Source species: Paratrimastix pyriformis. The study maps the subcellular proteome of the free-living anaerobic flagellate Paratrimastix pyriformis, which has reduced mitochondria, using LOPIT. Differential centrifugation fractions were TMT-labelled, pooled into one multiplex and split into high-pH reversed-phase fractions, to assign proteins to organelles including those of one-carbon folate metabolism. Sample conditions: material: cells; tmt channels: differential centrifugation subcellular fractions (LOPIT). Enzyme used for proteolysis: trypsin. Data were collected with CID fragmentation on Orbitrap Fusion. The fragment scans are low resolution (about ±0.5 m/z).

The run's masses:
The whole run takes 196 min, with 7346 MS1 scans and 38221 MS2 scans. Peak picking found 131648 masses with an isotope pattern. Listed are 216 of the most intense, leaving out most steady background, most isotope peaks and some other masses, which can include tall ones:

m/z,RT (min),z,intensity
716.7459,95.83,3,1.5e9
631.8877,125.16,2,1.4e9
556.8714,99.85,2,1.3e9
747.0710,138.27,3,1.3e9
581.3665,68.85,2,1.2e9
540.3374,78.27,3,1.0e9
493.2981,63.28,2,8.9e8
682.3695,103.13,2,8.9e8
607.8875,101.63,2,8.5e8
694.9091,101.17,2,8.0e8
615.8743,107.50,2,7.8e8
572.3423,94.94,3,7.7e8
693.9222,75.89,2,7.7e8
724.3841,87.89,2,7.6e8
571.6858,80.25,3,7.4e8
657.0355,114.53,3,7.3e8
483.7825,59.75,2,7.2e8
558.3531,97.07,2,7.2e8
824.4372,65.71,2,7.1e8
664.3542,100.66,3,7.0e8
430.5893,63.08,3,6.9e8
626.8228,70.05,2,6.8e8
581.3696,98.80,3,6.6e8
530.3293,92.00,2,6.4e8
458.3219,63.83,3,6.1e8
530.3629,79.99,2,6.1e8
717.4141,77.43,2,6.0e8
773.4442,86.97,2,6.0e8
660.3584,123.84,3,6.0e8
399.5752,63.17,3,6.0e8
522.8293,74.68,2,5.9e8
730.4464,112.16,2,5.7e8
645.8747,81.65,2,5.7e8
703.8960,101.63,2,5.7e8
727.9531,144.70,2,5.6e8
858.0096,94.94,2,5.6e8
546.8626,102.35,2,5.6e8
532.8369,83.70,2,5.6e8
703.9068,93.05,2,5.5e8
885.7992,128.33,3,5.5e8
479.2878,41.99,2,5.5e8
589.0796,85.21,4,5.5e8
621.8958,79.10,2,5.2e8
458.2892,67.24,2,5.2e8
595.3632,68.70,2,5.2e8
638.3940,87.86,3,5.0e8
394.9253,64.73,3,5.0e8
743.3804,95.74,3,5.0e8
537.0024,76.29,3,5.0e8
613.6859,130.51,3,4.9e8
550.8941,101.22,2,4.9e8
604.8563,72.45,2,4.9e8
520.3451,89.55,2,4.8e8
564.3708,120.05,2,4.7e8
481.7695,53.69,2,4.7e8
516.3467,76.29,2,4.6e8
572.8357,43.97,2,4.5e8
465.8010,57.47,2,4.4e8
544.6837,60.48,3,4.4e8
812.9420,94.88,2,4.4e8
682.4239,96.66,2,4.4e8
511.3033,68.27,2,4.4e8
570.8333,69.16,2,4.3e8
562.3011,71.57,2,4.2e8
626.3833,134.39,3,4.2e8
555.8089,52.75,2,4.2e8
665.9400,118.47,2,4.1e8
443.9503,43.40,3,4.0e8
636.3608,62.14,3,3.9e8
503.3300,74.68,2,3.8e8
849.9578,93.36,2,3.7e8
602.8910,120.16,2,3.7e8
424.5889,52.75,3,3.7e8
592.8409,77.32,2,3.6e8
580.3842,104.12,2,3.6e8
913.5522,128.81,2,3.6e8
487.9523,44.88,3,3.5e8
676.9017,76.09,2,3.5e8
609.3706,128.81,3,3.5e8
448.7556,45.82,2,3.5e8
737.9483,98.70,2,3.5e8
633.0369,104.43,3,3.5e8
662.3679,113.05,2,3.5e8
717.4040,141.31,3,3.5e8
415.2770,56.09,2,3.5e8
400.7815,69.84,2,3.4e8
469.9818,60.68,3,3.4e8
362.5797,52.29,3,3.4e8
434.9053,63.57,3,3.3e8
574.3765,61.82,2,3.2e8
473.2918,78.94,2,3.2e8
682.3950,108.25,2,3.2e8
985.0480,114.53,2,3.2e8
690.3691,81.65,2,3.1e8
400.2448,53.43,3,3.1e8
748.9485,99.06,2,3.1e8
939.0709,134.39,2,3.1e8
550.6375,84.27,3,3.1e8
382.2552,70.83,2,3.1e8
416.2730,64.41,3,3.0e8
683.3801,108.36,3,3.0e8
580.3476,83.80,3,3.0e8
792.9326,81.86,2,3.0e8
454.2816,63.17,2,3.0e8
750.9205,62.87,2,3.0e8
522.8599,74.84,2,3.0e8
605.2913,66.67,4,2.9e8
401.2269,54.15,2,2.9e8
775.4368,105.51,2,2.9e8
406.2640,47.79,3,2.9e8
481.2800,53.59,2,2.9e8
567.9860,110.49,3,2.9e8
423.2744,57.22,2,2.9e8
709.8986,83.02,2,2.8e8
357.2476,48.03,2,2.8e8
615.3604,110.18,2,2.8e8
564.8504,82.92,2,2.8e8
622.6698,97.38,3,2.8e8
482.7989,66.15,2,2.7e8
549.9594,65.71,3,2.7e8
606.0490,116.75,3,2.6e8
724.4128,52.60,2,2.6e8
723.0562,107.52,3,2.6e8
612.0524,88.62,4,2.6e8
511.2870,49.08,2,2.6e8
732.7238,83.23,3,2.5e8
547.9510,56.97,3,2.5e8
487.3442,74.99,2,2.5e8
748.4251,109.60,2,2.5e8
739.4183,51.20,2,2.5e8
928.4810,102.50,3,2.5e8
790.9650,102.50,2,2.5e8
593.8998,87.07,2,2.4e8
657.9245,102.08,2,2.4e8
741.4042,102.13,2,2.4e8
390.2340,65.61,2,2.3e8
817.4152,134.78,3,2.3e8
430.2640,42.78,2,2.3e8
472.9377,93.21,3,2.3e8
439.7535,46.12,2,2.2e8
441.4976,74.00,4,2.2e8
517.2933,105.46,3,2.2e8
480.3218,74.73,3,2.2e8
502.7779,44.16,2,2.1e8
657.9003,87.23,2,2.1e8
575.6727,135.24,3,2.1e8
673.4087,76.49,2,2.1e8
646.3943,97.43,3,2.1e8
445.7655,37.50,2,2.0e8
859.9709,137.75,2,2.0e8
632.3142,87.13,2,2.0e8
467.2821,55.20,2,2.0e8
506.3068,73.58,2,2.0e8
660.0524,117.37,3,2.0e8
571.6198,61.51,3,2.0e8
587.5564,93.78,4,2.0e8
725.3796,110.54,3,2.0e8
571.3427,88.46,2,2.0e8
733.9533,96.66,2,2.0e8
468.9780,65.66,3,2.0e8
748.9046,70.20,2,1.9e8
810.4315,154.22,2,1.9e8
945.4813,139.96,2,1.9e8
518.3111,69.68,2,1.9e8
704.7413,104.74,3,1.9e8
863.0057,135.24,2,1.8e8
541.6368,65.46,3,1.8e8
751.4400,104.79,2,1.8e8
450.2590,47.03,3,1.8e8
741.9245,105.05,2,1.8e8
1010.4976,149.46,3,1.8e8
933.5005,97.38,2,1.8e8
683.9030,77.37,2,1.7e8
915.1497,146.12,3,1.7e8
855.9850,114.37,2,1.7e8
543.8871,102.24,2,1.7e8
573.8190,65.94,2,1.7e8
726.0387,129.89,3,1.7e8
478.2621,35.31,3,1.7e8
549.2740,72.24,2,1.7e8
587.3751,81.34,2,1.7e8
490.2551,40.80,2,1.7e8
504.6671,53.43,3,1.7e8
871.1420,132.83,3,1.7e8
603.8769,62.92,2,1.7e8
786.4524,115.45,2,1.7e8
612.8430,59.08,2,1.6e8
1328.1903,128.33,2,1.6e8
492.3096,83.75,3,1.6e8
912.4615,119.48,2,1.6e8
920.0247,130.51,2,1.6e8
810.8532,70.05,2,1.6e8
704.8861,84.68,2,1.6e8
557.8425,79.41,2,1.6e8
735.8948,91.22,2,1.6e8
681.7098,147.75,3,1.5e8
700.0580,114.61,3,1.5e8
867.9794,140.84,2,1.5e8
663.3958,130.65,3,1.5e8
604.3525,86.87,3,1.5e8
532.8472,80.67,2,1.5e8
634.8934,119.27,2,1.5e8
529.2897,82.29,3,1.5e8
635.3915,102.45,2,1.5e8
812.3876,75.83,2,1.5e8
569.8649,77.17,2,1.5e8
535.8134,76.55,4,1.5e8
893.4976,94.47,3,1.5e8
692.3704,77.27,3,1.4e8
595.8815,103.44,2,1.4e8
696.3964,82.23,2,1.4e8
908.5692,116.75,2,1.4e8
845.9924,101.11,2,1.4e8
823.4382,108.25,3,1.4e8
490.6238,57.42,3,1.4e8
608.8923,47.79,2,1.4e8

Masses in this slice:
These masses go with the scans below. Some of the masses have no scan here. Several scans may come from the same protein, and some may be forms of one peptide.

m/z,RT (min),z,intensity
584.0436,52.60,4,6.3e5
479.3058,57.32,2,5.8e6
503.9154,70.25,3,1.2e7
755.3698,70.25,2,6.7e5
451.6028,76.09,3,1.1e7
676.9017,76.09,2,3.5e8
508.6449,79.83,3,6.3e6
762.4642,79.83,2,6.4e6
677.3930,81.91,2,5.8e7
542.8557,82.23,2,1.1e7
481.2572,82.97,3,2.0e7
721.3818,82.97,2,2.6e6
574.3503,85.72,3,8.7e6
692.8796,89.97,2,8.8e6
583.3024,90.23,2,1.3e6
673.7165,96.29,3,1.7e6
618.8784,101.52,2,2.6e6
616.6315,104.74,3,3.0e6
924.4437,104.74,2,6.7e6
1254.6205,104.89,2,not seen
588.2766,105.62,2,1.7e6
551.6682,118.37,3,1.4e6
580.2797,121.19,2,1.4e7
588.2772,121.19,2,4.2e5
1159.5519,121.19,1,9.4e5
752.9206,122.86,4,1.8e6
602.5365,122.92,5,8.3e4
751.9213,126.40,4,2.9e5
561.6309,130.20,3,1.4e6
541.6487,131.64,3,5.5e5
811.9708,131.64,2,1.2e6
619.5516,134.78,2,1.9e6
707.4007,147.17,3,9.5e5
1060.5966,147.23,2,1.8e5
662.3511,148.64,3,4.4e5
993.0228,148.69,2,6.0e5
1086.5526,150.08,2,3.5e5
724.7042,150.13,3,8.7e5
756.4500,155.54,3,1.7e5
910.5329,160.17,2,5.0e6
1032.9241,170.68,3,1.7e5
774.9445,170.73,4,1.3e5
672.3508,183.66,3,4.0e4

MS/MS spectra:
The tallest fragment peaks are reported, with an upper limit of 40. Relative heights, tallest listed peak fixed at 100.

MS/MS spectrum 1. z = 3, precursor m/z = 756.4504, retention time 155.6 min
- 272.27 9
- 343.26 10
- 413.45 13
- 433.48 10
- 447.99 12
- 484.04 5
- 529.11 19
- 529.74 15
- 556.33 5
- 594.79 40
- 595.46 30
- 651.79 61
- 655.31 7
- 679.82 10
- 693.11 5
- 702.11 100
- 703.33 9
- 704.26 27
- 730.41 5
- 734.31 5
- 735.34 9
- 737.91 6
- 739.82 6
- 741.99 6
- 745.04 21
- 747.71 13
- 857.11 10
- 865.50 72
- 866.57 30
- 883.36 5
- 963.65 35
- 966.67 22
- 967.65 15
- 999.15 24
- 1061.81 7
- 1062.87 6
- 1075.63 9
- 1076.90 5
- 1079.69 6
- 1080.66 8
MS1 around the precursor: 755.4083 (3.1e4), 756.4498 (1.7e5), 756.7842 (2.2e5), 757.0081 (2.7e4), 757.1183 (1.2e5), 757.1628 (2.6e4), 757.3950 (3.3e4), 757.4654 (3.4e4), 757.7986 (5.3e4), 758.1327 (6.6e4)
Leading candidate: [+229.1629]-SQPVLASYLLTPIVNVAPR (prob. 0.90)
From: Uncharacterized protein (PAPYR_4632, A0ABQ8ULL3)
Peak annotations: {"702.11": "b(11) 2+", "865.50": "y(8)", "651.79": "b(10) 2+", "594.79": "b(9) 2+", "866.57": "y(8) isotope", "966.67": "y(9)", "967.65": "y(9) isotope", "413.45": "b(6) 2+", "433.48": "y(8) 2+", "343.26": "y(3)", "1075.63": "b(8)", "272.27": "y(2)", "1061.81": "y(10)-H2O", "655.31": "y(6)", "1079.69": "y(10)", "484.04": "y(9) 2+", "693.11": "b(11)-H2O 2+", "556.33": "y(5)"}

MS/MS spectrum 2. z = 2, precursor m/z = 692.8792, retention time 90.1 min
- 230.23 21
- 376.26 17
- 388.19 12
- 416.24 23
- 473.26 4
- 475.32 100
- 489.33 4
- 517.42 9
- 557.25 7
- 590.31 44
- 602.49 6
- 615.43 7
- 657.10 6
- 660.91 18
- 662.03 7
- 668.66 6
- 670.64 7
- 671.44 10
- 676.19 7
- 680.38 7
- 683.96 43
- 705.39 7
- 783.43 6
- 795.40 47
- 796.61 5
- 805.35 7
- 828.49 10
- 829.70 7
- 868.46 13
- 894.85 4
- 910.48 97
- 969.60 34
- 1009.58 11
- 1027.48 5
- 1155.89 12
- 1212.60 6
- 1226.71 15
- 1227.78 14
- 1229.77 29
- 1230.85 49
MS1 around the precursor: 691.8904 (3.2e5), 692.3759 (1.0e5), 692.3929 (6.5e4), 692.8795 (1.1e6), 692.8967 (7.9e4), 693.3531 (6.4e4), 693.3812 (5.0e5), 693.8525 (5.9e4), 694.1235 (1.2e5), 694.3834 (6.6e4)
Leading candidate: [+229.1629]-WTYDDVK[+229.1629] (prob. 0.99)
From: 40S ribosomal protein S5-2 (PAPYR_2054, A0ABQ8UT22)
Peak annotations: {"475.32": "y(2)", "910.48": "b(5)", "795.40": "b(4)", "590.31": "y(3)", "683.96": "precursor-H2O 2+", "969.60": "y(6)", "416.24": "b(1)", "376.26": "y(1)", "868.46": "y(5)", "388.19": "a(1)", "1009.58": "b(6)", "517.42": "b(2)", "705.39": "y(4)", "680.38": "b(3)", "489.33": "a(2)"}

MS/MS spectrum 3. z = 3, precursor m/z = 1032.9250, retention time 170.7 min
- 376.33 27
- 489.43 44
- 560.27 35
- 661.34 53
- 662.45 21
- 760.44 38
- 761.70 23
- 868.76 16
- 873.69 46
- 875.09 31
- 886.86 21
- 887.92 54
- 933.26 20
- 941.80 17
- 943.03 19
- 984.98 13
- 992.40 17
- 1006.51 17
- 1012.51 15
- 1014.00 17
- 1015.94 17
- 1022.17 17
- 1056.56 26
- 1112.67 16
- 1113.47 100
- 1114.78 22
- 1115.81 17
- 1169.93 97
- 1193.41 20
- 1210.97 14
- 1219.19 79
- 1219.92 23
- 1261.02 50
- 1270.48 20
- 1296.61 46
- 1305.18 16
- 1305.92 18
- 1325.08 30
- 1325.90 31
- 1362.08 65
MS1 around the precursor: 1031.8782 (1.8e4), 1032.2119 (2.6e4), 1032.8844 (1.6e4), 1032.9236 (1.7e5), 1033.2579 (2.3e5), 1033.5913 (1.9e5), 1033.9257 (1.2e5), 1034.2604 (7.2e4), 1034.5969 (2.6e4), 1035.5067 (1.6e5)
Leading candidate: [+229.1629]-HAFEIINLM[+15.9949]TDQNPIQILVTAIK[+229.1629] (prob. 0.90)
From: 40S ribosomal protein S5-2 (PAPYR_2054, A0ABQ8UT22)
Peak annotations: {"661.34": "y(4)", "873.69": "y(6)", "489.43": "y(2)", "760.44": "y(5)", "560.27": "y(3)", "1325.90": "y(10) isotope", "1325.08": "y(10)", "376.33": "y(1)", "1114.78": "y(8)", "662.45": "y(4) isotope", "886.86": "b(13) 2+", "1115.81": "y(8) isotope", "1022.17": "y(16) 2+", "992.40": "b(15) 2+", "1305.18": "b(21) 2+", "1112.67": "b(17) 2+"}

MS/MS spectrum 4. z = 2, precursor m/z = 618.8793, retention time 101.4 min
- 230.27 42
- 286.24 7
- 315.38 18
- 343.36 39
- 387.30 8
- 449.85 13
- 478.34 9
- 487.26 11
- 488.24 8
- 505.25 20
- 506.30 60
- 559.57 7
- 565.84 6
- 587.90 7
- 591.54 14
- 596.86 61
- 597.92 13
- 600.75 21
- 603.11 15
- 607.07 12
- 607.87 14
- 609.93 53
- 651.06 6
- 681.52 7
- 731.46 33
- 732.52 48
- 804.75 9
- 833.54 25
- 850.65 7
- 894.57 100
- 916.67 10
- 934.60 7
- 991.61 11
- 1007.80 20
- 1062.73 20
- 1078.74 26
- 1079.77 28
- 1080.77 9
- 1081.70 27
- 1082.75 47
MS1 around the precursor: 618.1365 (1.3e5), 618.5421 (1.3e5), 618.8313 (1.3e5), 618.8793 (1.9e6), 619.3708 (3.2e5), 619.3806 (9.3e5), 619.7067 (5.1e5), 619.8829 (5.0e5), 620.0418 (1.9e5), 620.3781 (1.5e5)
Leading candidate: [+229.1629]-LYLITTGAR (prob. 0.99)
From: 40S ribosomal protein S5-2 (PAPYR_2054, A0ABQ8UT22)
Peak annotations: {"894.57": "y(8)", "506.30": "b(2)", "609.93": "precursor-H2O 2+", "732.52": "b(4)", "343.36": "b(1)", "731.46": "y(7)", "833.54": "b(5)", "505.25": "y(5)", "1062.73": "b(8)", "315.38": "a(1)", "591.54": "a(3)", "487.26": "y(5)-H2O", "991.61": "b(7)", "916.67": "b(6)-H2O", "478.34": "a(2)", "387.30": "y(4)-NH3", "934.60": "b(6)", "286.24": "y(3)-NH3"}

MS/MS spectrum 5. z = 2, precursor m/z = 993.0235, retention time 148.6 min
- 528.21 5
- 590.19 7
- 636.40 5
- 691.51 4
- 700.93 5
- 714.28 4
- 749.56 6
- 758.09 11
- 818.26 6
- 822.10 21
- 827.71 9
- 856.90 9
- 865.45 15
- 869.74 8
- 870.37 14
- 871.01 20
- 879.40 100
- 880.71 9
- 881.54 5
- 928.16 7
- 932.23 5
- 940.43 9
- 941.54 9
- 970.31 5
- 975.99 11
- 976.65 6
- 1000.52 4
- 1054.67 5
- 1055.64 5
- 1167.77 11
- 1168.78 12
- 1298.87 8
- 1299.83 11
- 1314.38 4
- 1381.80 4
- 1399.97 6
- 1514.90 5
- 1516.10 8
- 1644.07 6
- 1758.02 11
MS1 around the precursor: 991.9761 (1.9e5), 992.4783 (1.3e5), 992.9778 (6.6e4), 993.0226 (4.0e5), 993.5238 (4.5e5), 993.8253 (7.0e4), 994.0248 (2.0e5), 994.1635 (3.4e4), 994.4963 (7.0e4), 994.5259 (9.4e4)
Leading candidate: [+229.1629]-HAFEIINLMTDQNPI (prob. 0.99)
From: 40S ribosomal protein S5-2 (PAPYR_2054, A0ABQ8UT22)
Peak annotations: {"879.40": "b(13) 2+", "822.10": "b(12) 2+", "758.09": "b(11) 2+", "1167.77": "b(8)", "827.71": "b(5)", "940.43": "b(6)", "1298.87": "b(9)", "1399.97": "b(10)", "1514.90": "b(11)", "1054.67": "b(7)", "714.28": "b(4)", "1381.80": "b(10)-H2O"}

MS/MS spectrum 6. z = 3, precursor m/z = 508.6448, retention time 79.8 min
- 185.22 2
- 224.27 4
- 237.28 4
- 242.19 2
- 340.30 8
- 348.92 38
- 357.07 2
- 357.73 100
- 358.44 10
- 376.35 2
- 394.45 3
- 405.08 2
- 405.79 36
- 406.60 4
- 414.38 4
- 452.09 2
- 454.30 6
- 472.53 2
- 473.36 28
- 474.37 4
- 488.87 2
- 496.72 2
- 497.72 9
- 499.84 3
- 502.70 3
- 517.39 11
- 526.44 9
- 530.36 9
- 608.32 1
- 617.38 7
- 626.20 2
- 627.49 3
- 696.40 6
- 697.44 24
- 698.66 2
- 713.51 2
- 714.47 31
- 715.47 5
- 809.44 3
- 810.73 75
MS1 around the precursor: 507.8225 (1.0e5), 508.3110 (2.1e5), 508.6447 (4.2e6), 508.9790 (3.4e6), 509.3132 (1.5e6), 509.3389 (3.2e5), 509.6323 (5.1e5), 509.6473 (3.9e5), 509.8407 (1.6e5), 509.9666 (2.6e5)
Leading candidate: [+229.1629]-TPPTALPSGPK[+229.1629] (prob. 0.99)
From: Mast cell surface antigen-1 (PAPYR_2747, A0ABQ8UVW8)
Peak annotations: {"357.73": "y(5) 2+", "348.92": "y(5)-H2O 2+ or b(5) 2+", "405.79": "b(6) 2+", "714.47": "y(5)", "473.36": "y(2)", "697.44": "b(5)", "517.39": "b(9)-H2O 2+", "530.36": "y(3)", "497.72": "b(8) 2+", "526.44": "b(9) 2+", "340.30": "b(5)-H2O 2+", "617.38": "y(4)", "454.30": "b(7) 2+", "715.47": "y(5) isotope", "474.37": "y(2) isotope", "414.38": "y(6) 2+", "237.28": "y(2) 2+", "502.70": "precursor-H2O 3+", "376.35": "y(1)"}

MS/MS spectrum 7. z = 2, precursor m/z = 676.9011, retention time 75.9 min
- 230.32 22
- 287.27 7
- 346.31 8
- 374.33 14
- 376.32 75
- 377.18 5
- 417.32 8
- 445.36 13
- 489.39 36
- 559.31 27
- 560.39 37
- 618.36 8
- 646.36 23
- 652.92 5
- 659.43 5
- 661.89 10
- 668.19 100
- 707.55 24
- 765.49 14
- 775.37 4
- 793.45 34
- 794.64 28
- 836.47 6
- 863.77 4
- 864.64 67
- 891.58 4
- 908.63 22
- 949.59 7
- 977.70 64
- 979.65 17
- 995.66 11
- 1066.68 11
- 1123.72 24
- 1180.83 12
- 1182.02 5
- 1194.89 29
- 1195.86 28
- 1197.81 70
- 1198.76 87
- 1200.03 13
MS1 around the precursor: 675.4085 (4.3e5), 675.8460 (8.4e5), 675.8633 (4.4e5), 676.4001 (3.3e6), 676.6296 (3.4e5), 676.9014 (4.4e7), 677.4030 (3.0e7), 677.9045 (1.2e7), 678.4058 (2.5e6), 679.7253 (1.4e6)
Leading candidate: [+229.1629]-GSANSFAIK[+229.1629] (prob. 0.99)
From: 40S ribosomal protein S5-2 (PAPYR_2054, A0ABQ8UT22)
Peak annotations: {"668.19": "precursor-H2O 2+", "376.32": "y(1)", "864.64": "b(7)", "977.70": "b(8)", "560.39": "y(3)", "489.39": "y(2)", "793.45": "b(6)", "559.31": "b(4)", "707.55": "y(4)", "646.36": "b(5)", "908.63": "y(6)", "979.65": "y(7)", "374.33": "b(2)", "765.49": "a(6)", "445.36": "b(3)", "1066.68": "y(8)", "346.31": "a(2)", "417.32": "a(3)", "949.59": "a(8)", "287.27": "b(1)", "836.47": "a(7)", "377.18": "y(1) isotope", "775.37": "b(6)-H2O", "891.58": "y(6)-NH3"}

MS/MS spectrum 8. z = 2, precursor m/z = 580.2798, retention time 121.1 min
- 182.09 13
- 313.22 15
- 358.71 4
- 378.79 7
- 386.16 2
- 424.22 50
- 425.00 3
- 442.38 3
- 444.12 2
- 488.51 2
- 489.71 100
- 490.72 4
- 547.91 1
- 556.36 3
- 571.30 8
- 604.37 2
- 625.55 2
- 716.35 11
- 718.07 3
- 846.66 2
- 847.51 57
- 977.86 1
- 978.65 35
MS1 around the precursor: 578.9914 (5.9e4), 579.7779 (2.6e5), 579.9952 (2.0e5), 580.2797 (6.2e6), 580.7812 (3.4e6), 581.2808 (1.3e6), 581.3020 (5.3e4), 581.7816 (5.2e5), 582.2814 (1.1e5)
Leading candidate: [+229.1629]-LVNC[+57.0215]MMY (prob. 0.99)
From: 40S ribosomal protein S5-2 (PAPYR_2054, A0ABQ8UT22)
Peak annotations: {"847.51": "b(5)", "424.22": "b(2)-H2O", "978.65": "b(6)", "313.22": "y(2)", "182.09": "y(1)", "716.35": "b(4)", "571.30": "precursor-H2O 2+", "442.38": "b(2)", "556.36": "b(3)", "718.07": "y(5)", "444.12": "y(3)"}

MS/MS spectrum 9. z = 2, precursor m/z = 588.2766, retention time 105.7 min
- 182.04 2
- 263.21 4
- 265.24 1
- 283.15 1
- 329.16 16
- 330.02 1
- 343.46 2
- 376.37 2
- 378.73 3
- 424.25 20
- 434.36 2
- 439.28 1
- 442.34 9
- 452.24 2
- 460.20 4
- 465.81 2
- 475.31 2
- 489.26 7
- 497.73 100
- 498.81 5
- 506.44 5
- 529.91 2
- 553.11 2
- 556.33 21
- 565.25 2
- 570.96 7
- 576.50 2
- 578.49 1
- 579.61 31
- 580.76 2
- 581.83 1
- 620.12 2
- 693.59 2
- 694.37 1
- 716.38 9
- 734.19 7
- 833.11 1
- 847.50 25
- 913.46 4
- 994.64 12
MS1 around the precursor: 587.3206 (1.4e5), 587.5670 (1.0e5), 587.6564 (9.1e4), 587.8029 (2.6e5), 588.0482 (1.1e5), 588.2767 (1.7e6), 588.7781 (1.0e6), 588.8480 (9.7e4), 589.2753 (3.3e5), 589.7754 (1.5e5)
Against scan 8, this peptide measures about 15.99 Da heavier. Recurring here: scan 8's b(2), b(3), b(4), b(5) and y(1). Shifted by that mass: scan 8's b(6) to 994.64, y(2) to 329.16, y(3) to 460.20, y(5) to 734.19.
Leading candidate: [+229.1629]-LVNC[+57.0215]MM[+15.9949]Y (prob. 0.99)
From: 40S ribosomal protein S5-2 (PAPYR_2054, A0ABQ8UT22)
Peak annotations: {"579.61": "precursor-H2O 2+", "847.50": "b(5)", "556.33": "b(3)", "424.25": "b(2)-H2O", "329.16": "y(2)", "994.64": "b(6)", "716.38": "b(4)", "442.34": "b(2)", "734.19": "y(5)", "460.20": "y(3)", "182.04": "y(1)", "620.12": "y(4)"}

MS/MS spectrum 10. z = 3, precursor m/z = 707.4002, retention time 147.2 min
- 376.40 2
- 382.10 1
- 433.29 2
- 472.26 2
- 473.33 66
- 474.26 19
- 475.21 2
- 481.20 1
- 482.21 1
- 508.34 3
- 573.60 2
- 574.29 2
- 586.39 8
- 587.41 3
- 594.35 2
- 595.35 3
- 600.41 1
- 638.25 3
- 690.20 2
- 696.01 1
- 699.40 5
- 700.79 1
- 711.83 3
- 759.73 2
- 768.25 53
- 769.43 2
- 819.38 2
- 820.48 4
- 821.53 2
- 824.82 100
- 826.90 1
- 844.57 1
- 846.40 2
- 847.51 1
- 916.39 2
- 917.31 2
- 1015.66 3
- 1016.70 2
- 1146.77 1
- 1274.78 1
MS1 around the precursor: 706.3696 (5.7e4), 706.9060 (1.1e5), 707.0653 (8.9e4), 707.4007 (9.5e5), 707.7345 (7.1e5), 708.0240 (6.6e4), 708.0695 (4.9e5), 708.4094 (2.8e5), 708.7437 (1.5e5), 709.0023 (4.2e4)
Leading candidate: [+229.1629]-ELGANSDVMQFLIPK[+229.1629] (prob. 0.99)
From: Mast cell surface antigen-1 (PAPYR_2747, A0ABQ8UVW8)
Peak annotations: {"824.82": "y(13) 2+ or b(13) 2+", "473.33": "y(2)", "768.25": "b(12) 2+", "474.26": "y(2) isotope", "586.39": "y(3)", "699.40": "y(4)", "711.83": "b(11) 2+", "638.25": "b(10) 2+", "508.34": "b(8) 2+", "1015.66": "b(8)", "587.41": "y(3) isotope", "916.39": "b(7)", "472.26": "b(2)", "1016.70": "b(8) isotope", "917.31": "b(7) isotope"}

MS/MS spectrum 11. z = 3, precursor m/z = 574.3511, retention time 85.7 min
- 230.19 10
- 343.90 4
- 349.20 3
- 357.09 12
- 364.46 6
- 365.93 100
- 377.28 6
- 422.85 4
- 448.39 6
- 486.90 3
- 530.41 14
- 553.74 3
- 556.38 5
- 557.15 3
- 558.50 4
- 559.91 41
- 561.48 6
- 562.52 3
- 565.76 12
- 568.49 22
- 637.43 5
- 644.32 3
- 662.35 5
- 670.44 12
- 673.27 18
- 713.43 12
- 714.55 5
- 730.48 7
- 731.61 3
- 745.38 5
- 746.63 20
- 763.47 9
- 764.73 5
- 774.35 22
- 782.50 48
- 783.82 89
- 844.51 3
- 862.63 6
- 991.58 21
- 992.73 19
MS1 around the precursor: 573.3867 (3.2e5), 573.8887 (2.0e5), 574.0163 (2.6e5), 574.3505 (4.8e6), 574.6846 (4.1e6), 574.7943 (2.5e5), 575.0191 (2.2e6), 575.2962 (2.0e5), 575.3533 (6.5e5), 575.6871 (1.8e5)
Leading candidate: [+229.1629]-FALTTVEPTK[+229.1629]R (prob. 0.99)
From: Mast cell surface antigen-1 (PAPYR_2747, A0ABQ8UVW8)
Peak annotations: {"365.93": "y(4) 2+", "774.35": "b(10) 2+", "568.49": "precursor-H2O 3+", "991.58": "b(7)", "673.27": "y(10) 2+", "530.41": "y(7) 2+", "713.43": "y(4)-NH3", "763.47": "b(5)", "730.48": "y(4)", "561.48": "b(3)", "377.28": "b(1)", "448.39": "b(2)", "862.63": "b(6)", "714.55": "y(4)-NH3 isotope", "745.38": "b(5)-H2O", "662.35": "b(4)", "637.43": "y(9) 2+", "422.85": "b(6)-H2O 2+", "844.51": "b(6)-H2O", "731.61": "y(4) isotope", "349.20": "a(1)", "562.52": "b(3) isotope"}

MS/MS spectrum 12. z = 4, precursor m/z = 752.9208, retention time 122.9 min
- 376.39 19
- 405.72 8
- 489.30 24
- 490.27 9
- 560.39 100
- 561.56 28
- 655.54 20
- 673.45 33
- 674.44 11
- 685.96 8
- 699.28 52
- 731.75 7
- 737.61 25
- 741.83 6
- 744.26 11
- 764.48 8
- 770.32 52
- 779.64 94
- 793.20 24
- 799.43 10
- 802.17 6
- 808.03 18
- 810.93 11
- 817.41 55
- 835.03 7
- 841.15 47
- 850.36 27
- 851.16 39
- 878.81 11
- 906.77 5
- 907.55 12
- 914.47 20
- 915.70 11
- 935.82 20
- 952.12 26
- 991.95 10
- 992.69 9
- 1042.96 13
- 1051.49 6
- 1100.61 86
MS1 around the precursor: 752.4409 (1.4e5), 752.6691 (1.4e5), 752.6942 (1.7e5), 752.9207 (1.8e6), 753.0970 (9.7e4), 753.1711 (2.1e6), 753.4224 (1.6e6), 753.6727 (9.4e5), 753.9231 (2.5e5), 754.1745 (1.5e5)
Leading candidate: [+229.1629]-W[+3.9949]TYDDVK[+229.1629]VDDIGLTDHIALK[+229.1629] (prob. 0.85) / other (prob. 0.15)
From: 40S ribosomal protein S5-2 (PAPYR_2054, A0ABQ8UT22)
Peak annotations: {"560.39": "y(3)", "779.64": "b(16) 3+", "817.41": "b(17) 3+", "699.28": "y(15) 3+", "770.32": "y(12) 2+", "841.15": "b(18) 3+", "673.45": "y(4)", "561.56": "y(3) isotope", "850.36": "b(10) 2+", "737.61": "y(16) 3+", "489.30": "y(2)", "793.20": "b(9) 2+", "914.47": "b(5)", "655.54": "y(10) 2+ or y(4)-H2O", "935.82": "b(12) 2+", "376.39": "y(1)", "1042.96": "b(14) 2+", "674.44": "y(4) isotope", "878.81": "b(19) 3+", "991.95": "b(13) 2+", "799.43": "b(4)", "490.27": "y(2) isotope", "405.72": "y(5) 2+", "685.96": "b(7) 2+"}

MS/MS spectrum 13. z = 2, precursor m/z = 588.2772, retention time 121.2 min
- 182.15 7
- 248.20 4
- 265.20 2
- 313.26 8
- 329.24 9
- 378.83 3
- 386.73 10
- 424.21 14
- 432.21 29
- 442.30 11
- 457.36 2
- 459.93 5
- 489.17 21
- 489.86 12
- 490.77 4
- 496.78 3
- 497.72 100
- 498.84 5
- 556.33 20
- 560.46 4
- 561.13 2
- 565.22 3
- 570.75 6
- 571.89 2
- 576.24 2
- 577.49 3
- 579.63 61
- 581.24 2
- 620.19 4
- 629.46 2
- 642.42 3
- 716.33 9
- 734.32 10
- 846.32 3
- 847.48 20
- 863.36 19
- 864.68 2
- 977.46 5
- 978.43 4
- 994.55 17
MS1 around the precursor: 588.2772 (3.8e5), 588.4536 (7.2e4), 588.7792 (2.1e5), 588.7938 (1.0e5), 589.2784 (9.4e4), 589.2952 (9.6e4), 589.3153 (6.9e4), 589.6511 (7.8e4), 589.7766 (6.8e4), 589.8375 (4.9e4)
The same precursor as scan 9, but 16 min later. A modification may sit on another residue here, which would move the fragments between the two sites. Recurring here: scan 9's b(2), b(3), b(4), b(6), y(1), y(4) and y(5).
Leading candidate: [+229.1629]-LVNC[+57.0215]M[+15.9949]MY (prob. 0.65) / [+229.1629]-LVNC[+57.0215]MM[+15.9949]Y (prob. 0.30)
The fragments leave the site open.
From: 40S ribosomal protein S5-2 (PAPYR_2054, A0ABQ8UT22)
Peak annotations under the best match: {"579.63": "precursor-H2O 2+", "556.33": "b(3)", "863.36": "b(5)", "994.55": "b(6)", "424.21": "b(2)-H2O", "442.30": "b(2)", "734.32": "y(5)", "716.33": "b(4)", "313.26": "y(2)", "182.15": "y(1)", "977.46": "b(6)-NH3", "978.43": "b(6)-NH3 isotope", "620.19": "y(4)", "846.32": "b(5)-NH3"}

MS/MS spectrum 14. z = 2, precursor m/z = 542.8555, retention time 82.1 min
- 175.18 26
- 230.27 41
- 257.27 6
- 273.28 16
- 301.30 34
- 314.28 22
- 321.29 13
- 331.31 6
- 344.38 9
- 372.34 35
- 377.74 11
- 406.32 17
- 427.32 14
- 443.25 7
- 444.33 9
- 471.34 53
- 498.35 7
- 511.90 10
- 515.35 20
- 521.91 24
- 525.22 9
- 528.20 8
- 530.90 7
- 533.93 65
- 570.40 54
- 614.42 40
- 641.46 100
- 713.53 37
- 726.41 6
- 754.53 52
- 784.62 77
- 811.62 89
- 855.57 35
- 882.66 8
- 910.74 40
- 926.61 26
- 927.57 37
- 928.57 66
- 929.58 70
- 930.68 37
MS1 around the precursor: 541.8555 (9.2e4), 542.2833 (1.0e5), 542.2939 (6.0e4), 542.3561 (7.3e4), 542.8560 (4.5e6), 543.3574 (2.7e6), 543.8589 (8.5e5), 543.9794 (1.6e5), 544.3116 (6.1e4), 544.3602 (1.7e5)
Leading candidate: [+229.1629]-AAVVALGVR (prob. 0.99)
From: Mast cell surface antigen-1 (PAPYR_2747, A0ABQ8UVW8)
Peak annotations: {"641.46": "b(5)", "811.62": "b(7)", "784.62": "y(8)", "533.93": "precursor-H2O 2+", "570.40": "b(4)", "471.34": "b(3)", "754.53": "b(6)", "910.74": "b(8)", "614.42": "y(6)", "713.53": "y(7)", "372.34": "b(2)", "301.30": "b(1)", "175.18": "y(1)", "314.28": "y(3)-NH3", "515.35": "y(5)", "273.28": "a(1)", "427.32": "y(4)-NH3", "444.33": "y(4)", "344.38": "a(2)", "882.66": "a(8)", "443.25": "a(3)", "498.35": "y(5)-NH3", "257.27": "y(2)-NH3", "331.31": "y(3)"}

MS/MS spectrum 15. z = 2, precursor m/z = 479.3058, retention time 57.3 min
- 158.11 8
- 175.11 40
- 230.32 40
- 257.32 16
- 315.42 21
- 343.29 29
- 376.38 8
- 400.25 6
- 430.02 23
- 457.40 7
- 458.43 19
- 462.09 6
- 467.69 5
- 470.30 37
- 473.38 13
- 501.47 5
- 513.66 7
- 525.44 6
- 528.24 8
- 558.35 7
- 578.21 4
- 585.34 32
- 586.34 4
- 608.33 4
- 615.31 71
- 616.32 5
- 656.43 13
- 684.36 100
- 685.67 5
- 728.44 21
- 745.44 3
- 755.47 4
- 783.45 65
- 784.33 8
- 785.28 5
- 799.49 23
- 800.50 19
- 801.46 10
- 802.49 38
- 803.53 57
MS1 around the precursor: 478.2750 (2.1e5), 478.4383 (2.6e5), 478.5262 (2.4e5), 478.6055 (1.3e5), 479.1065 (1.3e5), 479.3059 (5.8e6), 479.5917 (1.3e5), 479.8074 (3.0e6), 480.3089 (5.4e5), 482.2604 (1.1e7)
Leading candidate: [+229.1629]-IGGAGVVR (prob. 0.99)
From: 40S ribosomal protein S5-2 (PAPYR_2054, A0ABQ8UT22)
Peak annotations: {"684.36": "b(6)", "615.31": "y(7)", "783.45": "b(7)", "175.11": "y(1)", "470.30": "precursor-H2O 2+", "585.34": "b(5)", "343.29": "b(1)", "656.43": "a(6)", "158.11": "y(1)-NH3", "784.33": "b(7) isotope", "528.24": "b(4)", "558.35": "y(6)", "457.40": "b(3)", "400.25": "b(2)", "616.32": "y(7) isotope", "755.47": "a(7)", "586.34": "b(5) isotope"}

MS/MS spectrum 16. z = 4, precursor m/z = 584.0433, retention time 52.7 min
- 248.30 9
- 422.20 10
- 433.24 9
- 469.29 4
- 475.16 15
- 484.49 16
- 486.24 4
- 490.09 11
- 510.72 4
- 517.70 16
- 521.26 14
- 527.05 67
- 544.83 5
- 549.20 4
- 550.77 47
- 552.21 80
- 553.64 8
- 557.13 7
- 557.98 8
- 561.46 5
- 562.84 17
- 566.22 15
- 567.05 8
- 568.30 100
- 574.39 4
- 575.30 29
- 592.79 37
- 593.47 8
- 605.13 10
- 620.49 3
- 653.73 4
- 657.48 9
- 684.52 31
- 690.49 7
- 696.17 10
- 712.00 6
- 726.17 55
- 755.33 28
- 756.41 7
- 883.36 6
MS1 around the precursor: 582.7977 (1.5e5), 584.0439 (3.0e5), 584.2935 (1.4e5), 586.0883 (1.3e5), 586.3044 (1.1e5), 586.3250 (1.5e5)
Leading candidate: unassigned

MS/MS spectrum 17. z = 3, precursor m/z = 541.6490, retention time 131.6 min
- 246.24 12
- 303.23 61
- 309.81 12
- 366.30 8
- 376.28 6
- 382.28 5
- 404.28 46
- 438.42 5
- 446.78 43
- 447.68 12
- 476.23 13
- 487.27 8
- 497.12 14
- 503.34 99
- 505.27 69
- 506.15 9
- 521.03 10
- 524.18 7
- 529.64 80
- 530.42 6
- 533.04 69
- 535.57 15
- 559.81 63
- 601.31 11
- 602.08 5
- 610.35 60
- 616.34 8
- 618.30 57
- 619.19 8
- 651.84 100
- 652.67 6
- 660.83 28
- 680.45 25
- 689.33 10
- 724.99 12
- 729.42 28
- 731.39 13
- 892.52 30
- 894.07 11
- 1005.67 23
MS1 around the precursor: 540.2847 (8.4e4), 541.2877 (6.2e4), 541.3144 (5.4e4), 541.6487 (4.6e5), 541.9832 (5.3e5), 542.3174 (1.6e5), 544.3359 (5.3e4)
Relative to scan 4, this peptide measures about 386.18 Da heavier. Recurring here: scan 4's y(5) and y(7). Shifted by that mass: that scan's b(1) to 729.42 (b(5) here), b(2) to 892.52 (b(6) here).
Leading candidate: [+229.1629]-IDASLYLITTGAR (prob. 0.99)
From: 40S ribosomal protein S5-2 (PAPYR_2054, A0ABQ8UT22)
Peak annotations: {"651.84": "b(10)-H2O 2+", "503.34": "b(7) 2+", "505.27": "y(5)", "559.81": "b(8) 2+", "303.23": "y(3)", "610.35": "b(9) 2+", "618.30": "y(6)", "404.28": "y(4)", "446.78": "b(6) 2+", "892.52": "b(6)", "660.83": "b(10) 2+", "729.42": "b(5)", "680.45": "b(11)-H2O 2+", "1005.67": "b(7)", "731.39": "y(7)", "724.99": "b(12) 2+", "309.81": "y(6) 2+", "246.24": "y(2)", "601.31": "b(9)-H2O 2+ or y(6)-NH3", "689.33": "b(11) 2+", "506.15": "y(5) isotope", "366.30": "y(7) 2+", "616.34": "b(4)", "619.19": "y(6) isotope", "487.27": "y(5)-H2O"}

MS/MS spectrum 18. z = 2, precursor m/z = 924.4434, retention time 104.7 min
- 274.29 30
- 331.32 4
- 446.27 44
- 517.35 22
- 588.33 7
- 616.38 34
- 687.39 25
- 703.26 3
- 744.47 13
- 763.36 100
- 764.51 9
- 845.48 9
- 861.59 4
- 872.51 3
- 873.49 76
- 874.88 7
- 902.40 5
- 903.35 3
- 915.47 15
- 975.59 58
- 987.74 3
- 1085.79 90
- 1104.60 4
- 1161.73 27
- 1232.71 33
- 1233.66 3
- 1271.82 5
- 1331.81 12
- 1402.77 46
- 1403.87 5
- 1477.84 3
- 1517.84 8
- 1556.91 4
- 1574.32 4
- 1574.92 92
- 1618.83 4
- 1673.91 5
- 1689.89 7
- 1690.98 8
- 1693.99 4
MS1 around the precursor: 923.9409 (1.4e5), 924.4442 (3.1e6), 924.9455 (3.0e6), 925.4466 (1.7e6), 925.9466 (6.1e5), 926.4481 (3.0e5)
Leading candidate: [+229.1629]-TDAVAGEPDWMGDVR (prob. 0.99)
From: Transmembrane protein (PAPYR_1423, A0ABQ8UTR9)
Peak annotations: {"763.36": "y(6)", "1574.92": "b(13)", "1085.79": "b(9)", "873.49": "b(7)", "975.59": "y(8)", "1402.77": "y(13)", "446.27": "y(4) or b(2)", "616.38": "b(4)", "1232.71": "y(11)", "274.29": "y(2)", "1161.73": "y(10)", "687.39": "b(5)", "517.35": "b(3)", "915.47": "precursor-H2O 2+", "744.47": "b(6)", "1331.81": "y(12)", "845.48": "a(7)", "764.51": "y(6) isotope", "1517.84": "y(14)", "588.33": "a(4)", "1403.87": "y(13) isotope", "1271.82": "b(10)", "1673.91": "b(14)", "331.32": "b(1)", "1104.60": "y(9)", "1556.91": "b(13)-H2O", "861.59": "y(7)-NH3", "1233.66": "y(11) isotope"}

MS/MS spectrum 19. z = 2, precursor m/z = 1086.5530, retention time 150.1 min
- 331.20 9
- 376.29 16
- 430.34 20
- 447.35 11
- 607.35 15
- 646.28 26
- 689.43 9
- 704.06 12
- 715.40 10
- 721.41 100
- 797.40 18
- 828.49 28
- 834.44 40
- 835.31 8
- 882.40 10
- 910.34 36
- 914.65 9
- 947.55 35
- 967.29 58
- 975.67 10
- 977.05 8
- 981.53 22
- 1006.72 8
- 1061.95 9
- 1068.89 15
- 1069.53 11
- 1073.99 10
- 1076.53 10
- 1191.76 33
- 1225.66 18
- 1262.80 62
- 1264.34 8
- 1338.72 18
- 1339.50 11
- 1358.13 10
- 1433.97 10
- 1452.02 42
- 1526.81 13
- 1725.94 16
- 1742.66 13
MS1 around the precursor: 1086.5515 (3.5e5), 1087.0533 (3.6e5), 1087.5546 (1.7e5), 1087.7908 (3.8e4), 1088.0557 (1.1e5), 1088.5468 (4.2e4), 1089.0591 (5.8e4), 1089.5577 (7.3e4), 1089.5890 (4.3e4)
Leading candidate: [+229.1629]-TVSEC[+47.9847]LADELINC[+57.0215]AK[+229.1629] (prob. 0.90)
From: 40S ribosomal protein S5-2 (PAPYR_2054, A0ABQ8UT22)
Peak annotations: {"721.41": "y(4)", "1262.80": "y(9)", "1452.02": "b(11)", "834.44": "y(5)", "910.34": "b(6)", "947.55": "y(6)", "1191.76": "y(8)", "828.49": "y(12) 2+", "646.28": "b(4)", "981.53": "b(7)", "430.34": "b(2)", "1225.66": "b(9)", "1338.72": "b(10)", "797.40": "b(5)", "376.29": "y(1)", "1725.94": "b(13)", "607.35": "y(3)", "1526.81": "y(11)", "1742.66": "y(13)", "447.35": "y(2)", "882.40": "a(6)", "1076.53": "y(7)", "331.20": "b(1)", "835.31": "y(5) isotope"}

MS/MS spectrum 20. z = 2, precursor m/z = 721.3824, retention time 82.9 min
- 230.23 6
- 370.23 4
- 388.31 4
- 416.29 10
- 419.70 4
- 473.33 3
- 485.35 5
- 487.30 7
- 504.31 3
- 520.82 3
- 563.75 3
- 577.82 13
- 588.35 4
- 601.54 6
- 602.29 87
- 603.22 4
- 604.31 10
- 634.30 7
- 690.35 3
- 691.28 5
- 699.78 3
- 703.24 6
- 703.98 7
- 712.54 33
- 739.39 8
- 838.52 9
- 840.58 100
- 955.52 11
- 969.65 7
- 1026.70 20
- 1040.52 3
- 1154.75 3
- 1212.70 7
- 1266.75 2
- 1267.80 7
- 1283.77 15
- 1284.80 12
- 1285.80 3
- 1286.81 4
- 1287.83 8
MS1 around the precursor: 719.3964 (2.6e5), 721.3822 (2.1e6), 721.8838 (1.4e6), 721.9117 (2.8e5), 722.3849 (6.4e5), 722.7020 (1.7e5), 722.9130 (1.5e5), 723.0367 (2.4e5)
Leading candidate: [+229.1629]-WADHVMANLR (prob. 0.99)
From: 3-oxo-5-alpha-steroid 4-dehydrogenase (PAPYR_6555, A0ABQ8UIW7)
Peak annotations: {"840.58": "y(7)", "602.29": "b(3)", "712.54": "precursor-H2O 2+", "1026.70": "y(9)", "577.82": "b(8) 2+", "955.52": "y(8)", "416.29": "b(1)", "604.31": "y(5)", "838.52": "b(5)", "739.39": "b(4)", "487.30": "b(2)", "969.65": "b(6)", "1267.80": "b(9)", "703.24": "y(6)", "603.22": "b(3) isotope", "388.31": "a(1)", "1040.52": "b(7)", "1154.75": "b(8)", "473.33": "y(4)"}

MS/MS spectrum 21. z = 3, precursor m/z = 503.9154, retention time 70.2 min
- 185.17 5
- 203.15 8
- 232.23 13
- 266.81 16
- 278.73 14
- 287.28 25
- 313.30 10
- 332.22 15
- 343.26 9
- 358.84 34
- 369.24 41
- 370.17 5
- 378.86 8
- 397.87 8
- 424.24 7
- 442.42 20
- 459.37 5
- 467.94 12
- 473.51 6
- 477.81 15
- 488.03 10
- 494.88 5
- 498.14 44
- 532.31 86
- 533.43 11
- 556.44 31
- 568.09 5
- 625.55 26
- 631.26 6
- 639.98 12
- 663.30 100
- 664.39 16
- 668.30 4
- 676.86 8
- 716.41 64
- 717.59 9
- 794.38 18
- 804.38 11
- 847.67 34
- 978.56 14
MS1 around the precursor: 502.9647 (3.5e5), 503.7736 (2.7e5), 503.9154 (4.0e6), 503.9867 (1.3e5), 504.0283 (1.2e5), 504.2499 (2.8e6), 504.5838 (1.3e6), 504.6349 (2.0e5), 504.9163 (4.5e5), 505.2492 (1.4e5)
Against scan 8, the neutral mass is about 350.18 Da heavier. Recurring here: scan 8's b(2), b(3), b(4), b(5) and b(6). Moved by the same mass: scan 8's y(1) to 532.31 (y(4) here), y(2) to 663.30 (y(5) here), y(3) to 794.38 (y(6) here).
Leading candidate: [+229.1629]-LVNC[+57.0215]MMYHGR (prob. 0.99)
From: 40S ribosomal protein S5-2 (PAPYR_2054, A0ABQ8UT22)
Peak annotations: {"663.30": "y(5)", "532.31": "y(4)", "716.41": "b(4)", "498.14": "precursor-H2O 3+", "369.24": "y(3)", "847.67": "b(5)", "358.84": "b(4) 2+", "556.44": "b(3)", "442.42": "b(2)", "794.38": "y(6)", "266.81": "y(4) 2+", "664.39": "y(5) isotope", "332.22": "y(5) 2+", "477.81": "y(7) 2+", "978.56": "b(6)", "278.73": "b(3) 2+", "232.23": "y(2)", "639.98": "b(8) 2+", "533.43": "y(4) isotope", "717.59": "b(4) isotope", "343.26": "b(1)", "397.87": "y(6) 2+", "185.17": "y(3) 2+", "370.17": "y(3) isotope", "668.30": "b(9) 2+"}

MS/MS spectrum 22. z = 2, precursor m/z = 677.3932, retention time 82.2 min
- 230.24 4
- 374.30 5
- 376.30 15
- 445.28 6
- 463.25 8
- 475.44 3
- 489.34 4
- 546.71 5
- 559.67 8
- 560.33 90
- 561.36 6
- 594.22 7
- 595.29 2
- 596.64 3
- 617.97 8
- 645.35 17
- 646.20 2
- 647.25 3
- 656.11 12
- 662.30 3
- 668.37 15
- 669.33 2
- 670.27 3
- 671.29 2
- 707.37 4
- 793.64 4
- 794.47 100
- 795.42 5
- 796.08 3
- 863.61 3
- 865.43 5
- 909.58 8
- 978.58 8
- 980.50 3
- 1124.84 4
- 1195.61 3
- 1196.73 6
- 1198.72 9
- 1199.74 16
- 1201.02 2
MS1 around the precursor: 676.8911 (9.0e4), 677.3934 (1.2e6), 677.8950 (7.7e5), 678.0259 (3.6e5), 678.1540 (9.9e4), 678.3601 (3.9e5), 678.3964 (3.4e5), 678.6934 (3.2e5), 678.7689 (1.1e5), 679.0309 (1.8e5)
Leading candidate: [+229.1629]-GSAN[+0.9840]SFAIK[+229.1629] (prob. 0.45) / other (prob. 0.55)
From: 40S ribosomal protein S5-2 (PAPYR_2054, A0ABQ8UT22), if the peptide is right
Peak annotations: {"794.47": "y(5)", "560.33": "b(4) or y(3)", "668.37": "precursor-H2O 2+", "376.30": "y(1)", "909.58": "y(6)", "978.58": "b(8)", "445.28": "b(3)", "865.43": "b(7)", "795.42": "y(5) isotope", "374.30": "b(2)", "489.34": "y(2)", "707.37": "y(4)", "980.50": "y(7)", "647.25": "b(5)"}

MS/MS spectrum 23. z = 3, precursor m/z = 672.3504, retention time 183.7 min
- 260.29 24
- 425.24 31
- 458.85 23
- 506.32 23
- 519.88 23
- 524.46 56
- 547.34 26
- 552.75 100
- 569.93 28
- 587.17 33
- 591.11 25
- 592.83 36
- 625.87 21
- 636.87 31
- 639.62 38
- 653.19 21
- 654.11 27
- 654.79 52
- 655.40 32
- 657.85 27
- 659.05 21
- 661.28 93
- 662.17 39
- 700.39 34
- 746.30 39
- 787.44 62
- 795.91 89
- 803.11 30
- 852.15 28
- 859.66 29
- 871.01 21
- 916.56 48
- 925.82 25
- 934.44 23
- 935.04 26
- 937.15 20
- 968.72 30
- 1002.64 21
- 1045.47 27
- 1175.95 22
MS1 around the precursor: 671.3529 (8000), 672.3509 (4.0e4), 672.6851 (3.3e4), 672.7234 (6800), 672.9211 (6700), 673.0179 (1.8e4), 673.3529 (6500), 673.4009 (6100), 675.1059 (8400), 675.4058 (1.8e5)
Leading candidate: [+229.1629]-ITFITELGANSDVMQF (prob. 0.90)
From: Mast cell surface antigen-1 (PAPYR_2747, A0ABQ8UVW8)
Peak annotations: {"524.46": "y(4)", "639.62": "y(5)", "425.24": "y(3)", "968.72": "y(9)", "935.04": "b(6)", "925.82": "b(15) 2+", "1175.95": "b(9)"}

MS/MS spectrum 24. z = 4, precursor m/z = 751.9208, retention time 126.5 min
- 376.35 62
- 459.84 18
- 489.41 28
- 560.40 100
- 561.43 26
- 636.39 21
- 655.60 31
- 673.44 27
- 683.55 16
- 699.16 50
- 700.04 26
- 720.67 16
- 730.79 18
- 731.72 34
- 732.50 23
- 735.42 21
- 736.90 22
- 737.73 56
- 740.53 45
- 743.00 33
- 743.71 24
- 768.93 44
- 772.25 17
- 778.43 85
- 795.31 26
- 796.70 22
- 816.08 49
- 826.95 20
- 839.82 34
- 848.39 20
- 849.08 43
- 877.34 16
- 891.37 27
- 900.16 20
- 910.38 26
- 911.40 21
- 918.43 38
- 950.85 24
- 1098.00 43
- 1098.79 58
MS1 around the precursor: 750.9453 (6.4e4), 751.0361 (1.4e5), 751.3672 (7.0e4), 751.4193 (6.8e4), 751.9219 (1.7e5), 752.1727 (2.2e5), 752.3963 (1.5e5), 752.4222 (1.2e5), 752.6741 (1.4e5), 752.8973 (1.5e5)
Against scan 12, this peptide measures about 4.00 Da lighter. Shared peaks include that scan's y(1), y(2), y(3), y(4), y(15) 3+ and y(16) 3+. Moved by the same mass, divided by the ion's charge: scan 12's b(4) to 795.31, b(5) to 910.38, b(10) 2+ to 848.39, b(16) 3+ to 778.43, b(17) 3+ to 816.08.
Leading candidate: [+229.1629]-WTYDDVK[+229.1629]VDDIGLTDHIALK[+229.1629] (prob. 0.90)
From: 40S ribosomal protein S5-2 (PAPYR_2054, A0ABQ8UT22)
Peak annotations: {"560.40": "y(3)", "778.43": "b(16) 3+", "376.35": "y(1)", "737.73": "y(16) 3+", "699.16": "y(15) 3+", "816.08": "b(17) 3+", "1098.00": "b(15) 2+", "655.60": "y(10) 2+", "489.41": "y(2)", "673.44": "y(4)", "795.31": "b(4)", "910.38": "b(5)", "561.43": "y(3) isotope", "848.39": "b(10) 2+", "877.34": "b(19) 3+"}

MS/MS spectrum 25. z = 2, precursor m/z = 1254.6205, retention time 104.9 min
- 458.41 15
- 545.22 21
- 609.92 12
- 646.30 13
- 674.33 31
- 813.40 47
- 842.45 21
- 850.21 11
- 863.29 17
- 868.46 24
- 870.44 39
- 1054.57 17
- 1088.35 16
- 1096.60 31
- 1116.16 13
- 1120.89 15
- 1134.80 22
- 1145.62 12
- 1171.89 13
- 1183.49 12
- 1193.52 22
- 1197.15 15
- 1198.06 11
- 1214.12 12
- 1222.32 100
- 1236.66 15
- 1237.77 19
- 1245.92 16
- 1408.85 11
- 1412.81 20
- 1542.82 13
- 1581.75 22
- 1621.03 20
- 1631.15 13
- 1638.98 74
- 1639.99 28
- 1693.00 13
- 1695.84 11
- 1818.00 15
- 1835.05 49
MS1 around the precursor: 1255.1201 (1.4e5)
Leading candidate: [+229.1629]-DLSEPVPEGTTVSVSMSTTEGR (prob. 0.90)
From: Mast cell surface antigen-1 (PAPYR_2747, A0ABQ8UVW8)
Peak annotations: {"1638.98": "y(16)", "1835.05": "y(18)", "870.44": "b(6)", "674.33": "b(4)", "1096.60": "b(8)", "1639.99": "y(16) isotope", "868.46": "y(8)", "545.22": "b(3) or y(5)-H2O", "842.45": "a(6)", "1412.81": "y(14)", "1237.77": "y(12)-NH3 or b(10)-NH3", "1054.57": "y(10)", "1245.92": "precursor-H2O 2+", "458.41": "b(2)", "1818.00": "y(18)-NH3", "1236.66": "b(10)-H2O or y(12)-H2O", "646.30": "a(4)"}

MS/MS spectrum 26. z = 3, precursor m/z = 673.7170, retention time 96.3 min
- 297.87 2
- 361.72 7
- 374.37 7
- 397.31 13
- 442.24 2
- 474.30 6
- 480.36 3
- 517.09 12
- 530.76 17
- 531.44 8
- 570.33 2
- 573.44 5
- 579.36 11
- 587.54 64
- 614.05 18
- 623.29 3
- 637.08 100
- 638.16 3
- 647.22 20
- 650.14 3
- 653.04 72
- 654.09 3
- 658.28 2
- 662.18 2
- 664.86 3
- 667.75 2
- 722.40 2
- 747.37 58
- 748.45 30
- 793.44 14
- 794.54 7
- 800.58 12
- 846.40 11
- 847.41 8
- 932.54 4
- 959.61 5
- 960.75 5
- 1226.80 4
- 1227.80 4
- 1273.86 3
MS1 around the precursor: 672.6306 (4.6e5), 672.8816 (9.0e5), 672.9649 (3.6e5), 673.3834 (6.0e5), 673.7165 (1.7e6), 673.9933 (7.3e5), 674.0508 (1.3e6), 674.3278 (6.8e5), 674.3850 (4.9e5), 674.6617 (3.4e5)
Leading candidate: [+229.1629]-HVQQAPGLLVPAFAGER (prob. 0.99)
From: Mast cell surface antigen-1 (PAPYR_2747, A0ABQ8UVW8)
Peak annotations: {"637.08": "b(10) 2+", "587.54": "b(9) 2+", "747.37": "y(7)", "748.45": "y(7) isotope", "614.05": "y(12) 2+", "530.76": "b(8) 2+", "793.44": "b(5)", "397.31": "b(5) 2+", "846.40": "y(8)", "579.36": "y(5)", "847.41": "y(8) isotope", "361.72": "b(4) 2+", "374.37": "y(7) 2+", "474.30": "b(7) 2+", "959.61": "y(9)", "1226.80": "y(12)", "1227.80": "y(12) isotope", "480.36": "y(9) 2+", "297.87": "b(3) 2+", "722.40": "b(4)", "667.75": "precursor-H2O 3+"}

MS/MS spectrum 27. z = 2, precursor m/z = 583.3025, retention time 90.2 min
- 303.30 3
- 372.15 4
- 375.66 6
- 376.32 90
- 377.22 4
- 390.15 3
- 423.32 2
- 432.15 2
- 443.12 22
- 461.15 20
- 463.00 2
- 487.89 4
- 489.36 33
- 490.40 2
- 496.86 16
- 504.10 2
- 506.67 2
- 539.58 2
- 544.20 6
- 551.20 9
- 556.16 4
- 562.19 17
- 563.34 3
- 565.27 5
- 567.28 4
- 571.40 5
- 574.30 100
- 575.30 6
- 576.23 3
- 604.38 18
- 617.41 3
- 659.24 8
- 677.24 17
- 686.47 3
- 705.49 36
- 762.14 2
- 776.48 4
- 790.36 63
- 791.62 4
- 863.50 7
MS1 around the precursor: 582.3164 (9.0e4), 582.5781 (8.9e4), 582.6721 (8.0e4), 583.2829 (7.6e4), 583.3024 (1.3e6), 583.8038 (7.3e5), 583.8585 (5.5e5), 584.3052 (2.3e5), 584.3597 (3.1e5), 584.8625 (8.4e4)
Leading candidate: [+42.0106]-MESATDIK[+229.1629] (prob. 0.99)
From: 40S ribosomal protein S5-2 (PAPYR_2054, A0ABQ8UT22)
Peak annotations: {"574.30": "precursor-H2O 2+", "376.32": "y(1)", "790.36": "b(7)", "705.49": "y(4)", "489.36": "y(2)", "443.12": "b(4)-H2O", "461.15": "b(4)", "604.38": "y(3)", "562.19": "b(5)", "677.24": "b(6)", "496.86": "y(7) 2+", "659.24": "b(6)-H2O", "863.50": "y(6)", "544.20": "b(5)-H2O", "372.15": "b(3)-H2O", "776.48": "y(5)", "377.22": "y(1) isotope", "390.15": "b(3)", "563.34": "b(5) isotope", "490.40": "y(2) isotope"}

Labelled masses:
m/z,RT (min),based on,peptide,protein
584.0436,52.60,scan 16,not assigned,-
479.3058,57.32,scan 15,[+229.1629]-IGGAGVVR,40S ribosomal protein S5-2 (A0ABQ8UT22)
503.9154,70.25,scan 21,[+229.1629]-LVNC[+57.0215]MMYHGR,40S ribosomal protein S5-2 (A0ABQ8UT22)
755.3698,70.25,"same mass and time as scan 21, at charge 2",[+229.1629]-LVNC[+57.0215]MMYHGR,40S ribosomal protein S5-2 (A0ABQ8UT22)
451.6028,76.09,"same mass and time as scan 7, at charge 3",[+229.1629]-GSANSFAIK[+229.1629],40S ribosomal protein S5-2 (A0ABQ8UT22)
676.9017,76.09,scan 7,[+229.1629]-GSANSFAIK[+229.1629],40S ribosomal protein S5-2 (A0ABQ8UT22)
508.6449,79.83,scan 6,[+229.1629]-TPPTALPSGPK[+229.1629],Mast cell surface antigen-1 (A0ABQ8UVW8)
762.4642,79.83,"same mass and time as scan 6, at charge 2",[+229.1629]-TPPTALPSGPK[+229.1629],Mast cell surface antigen-1 (A0ABQ8UVW8)
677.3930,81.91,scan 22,[+229.1629]-GSAN[+0.9840]SFAIK[+229.1629] (only a guess),"40S ribosomal protein S5-2 (A0ABQ8UT22), if the peptide is right"
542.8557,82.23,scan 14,[+229.1629]-AAVVALGVR,Mast cell surface antigen-1 (A0ABQ8UVW8)
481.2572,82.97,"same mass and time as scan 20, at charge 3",[+229.1629]-WADHVMANLR,3-oxo-5-alpha-steroid 4-dehydrogenase (A0ABQ8UIW7)
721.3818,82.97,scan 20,[+229.1629]-WADHVMANLR,3-oxo-5-alpha-steroid 4-dehydrogenase (A0ABQ8UIW7)
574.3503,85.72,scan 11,[+229.1629]-FALTTVEPTK[+229.1629]R,Mast cell surface antigen-1 (A0ABQ8UVW8)
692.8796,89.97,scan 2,[+229.1629]-WTYDDVK[+229.1629],40S ribosomal protein S5-2 (A0ABQ8UT22)
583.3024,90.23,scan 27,[+42.0106]-MESATDIK[+229.1629],40S ribosomal protein S5-2 (A0ABQ8UT22)
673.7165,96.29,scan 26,[+229.1629]-HVQQAPGLLVPAFAGER,Mast cell surface antigen-1 (A0ABQ8UVW8)
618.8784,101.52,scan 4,[+229.1629]-LYLITTGAR,40S ribosomal protein S5-2 (A0ABQ8UT22)
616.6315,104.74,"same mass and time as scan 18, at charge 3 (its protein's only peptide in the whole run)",[+229.1629]-TDAVAGEPDWMGDVR,Transmembrane protein (A0ABQ8UTR9) (rests on one peptide)
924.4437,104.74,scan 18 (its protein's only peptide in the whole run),[+229.1629]-TDAVAGEPDWMGDVR,Transmembrane protein (A0ABQ8UTR9) (rests on one peptide)
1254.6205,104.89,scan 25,[+229.1629]-DLSEPVPEGTTVSVSMSTTEGR,Mast cell surface antigen-1 (A0ABQ8UVW8)
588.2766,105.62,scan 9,[+229.1629]-LVNC[+57.0215]MM[+15.9949]Y,40S ribosomal protein S5-2 (A0ABQ8UT22)
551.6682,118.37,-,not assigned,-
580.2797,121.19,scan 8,[+229.1629]-LVNC[+57.0215]MMY,40S ribosomal protein S5-2 (A0ABQ8UT22)
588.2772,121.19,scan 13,[+229.1629]-LVNC[+57.0215]M[+15.9949]MY (site uncertain),40S ribosomal protein S5-2 (A0ABQ8UT22)
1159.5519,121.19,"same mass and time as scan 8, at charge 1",[+229.1629]-LVNC[+57.0215]MMY,40S ribosomal protein S5-2 (A0ABQ8UT22)
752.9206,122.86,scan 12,[+229.1629]-W[+3.9949]TYDDVK[+229.1629]VDDIGLTDHIALK[+229.1629],40S ribosomal protein S5-2 (A0ABQ8UT22)
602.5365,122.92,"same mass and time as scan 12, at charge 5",[+229.1629]-W[+3.9949]TYDDVK[+229.1629]VDDIGLTDHIALK[+229.1629],40S ribosomal protein S5-2 (A0ABQ8UT22)
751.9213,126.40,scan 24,[+229.1629]-WTYDDVK[+229.1629]VDDIGLTDHIALK[+229.1629],40S ribosomal protein S5-2 (A0ABQ8UT22)
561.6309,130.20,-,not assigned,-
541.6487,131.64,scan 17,[+229.1629]-IDASLYLITTGAR,40S ribosomal protein S5-2 (A0ABQ8UT22)
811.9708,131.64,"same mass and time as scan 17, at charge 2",[+229.1629]-IDASLYLITTGAR,40S ribosomal protein S5-2 (A0ABQ8UT22)
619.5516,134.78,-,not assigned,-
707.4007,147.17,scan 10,[+229.1629]-ELGANSDVMQFLIPK[+229.1629],Mast cell surface antigen-1 (A0ABQ8UVW8)
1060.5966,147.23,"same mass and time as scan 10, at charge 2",[+229.1629]-ELGANSDVMQFLIPK[+229.1629],Mast cell surface antigen-1 (A0ABQ8UVW8)
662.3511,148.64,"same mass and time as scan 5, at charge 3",[+229.1629]-HAFEIINLMTDQNPI,40S ribosomal protein S5-2 (A0ABQ8UT22)
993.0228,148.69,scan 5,[+229.1629]-HAFEIINLMTDQNPI,40S ribosomal protein S5-2 (A0ABQ8UT22)
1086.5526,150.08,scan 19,[+229.1629]-TVSEC[+47.9847]LADELINC[+57.0215]AK[+229.1629],40S ribosomal protein S5-2 (A0ABQ8UT22)
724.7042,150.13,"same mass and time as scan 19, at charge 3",[+229.1629]-TVSEC[+47.9847]LADELINC[+57.0215]AK[+229.1629],40S ribosomal protein S5-2 (A0ABQ8UT22)
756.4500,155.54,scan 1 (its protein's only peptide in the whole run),[+229.1629]-SQPVLASYLLTPIVNVAPR,Uncharacterized protein (A0ABQ8ULL3) (rests on one peptide)
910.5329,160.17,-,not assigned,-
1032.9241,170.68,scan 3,[+229.1629]-HAFEIINLM[+15.9949]TDQNPIQILVTAIK[+229.1629],40S ribosomal protein S5-2 (A0ABQ8UT22)
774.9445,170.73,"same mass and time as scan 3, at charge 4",[+229.1629]-HAFEIINLM[+15.9949]TDQNPIQILVTAIK[+229.1629],40S ribosomal protein S5-2 (A0ABQ8UT22)
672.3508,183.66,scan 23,[+229.1629]-ITFITELGANSDVMQF,Mast cell surface antigen-1 (A0ABQ8UVW8)

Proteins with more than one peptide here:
- Scans 2, 3, 4, 5, 7, 8, 9, 12, 13, 15, 17, 19, 21, 24 and 27: 12 peptides of 40S ribosomal protein S5-2 (PAPYR_2054, A0ABQ8UT22). These scans cover residues 1-8, 13-32, 61-70, 84-106, 117-124, 136-148 and 157-180 of its 193 residues. Scan 22 may belong here too.
- Scans 6, 10, 11, 14, 23, 25 and 26: 7 peptides of Mast cell surface antigen-1 (PAPYR_2747, A0ABQ8UVW8). These scans cover residues 127-146, 199-209, 465-481, 491-501, 589-597 and 614-635 of its 966 residues.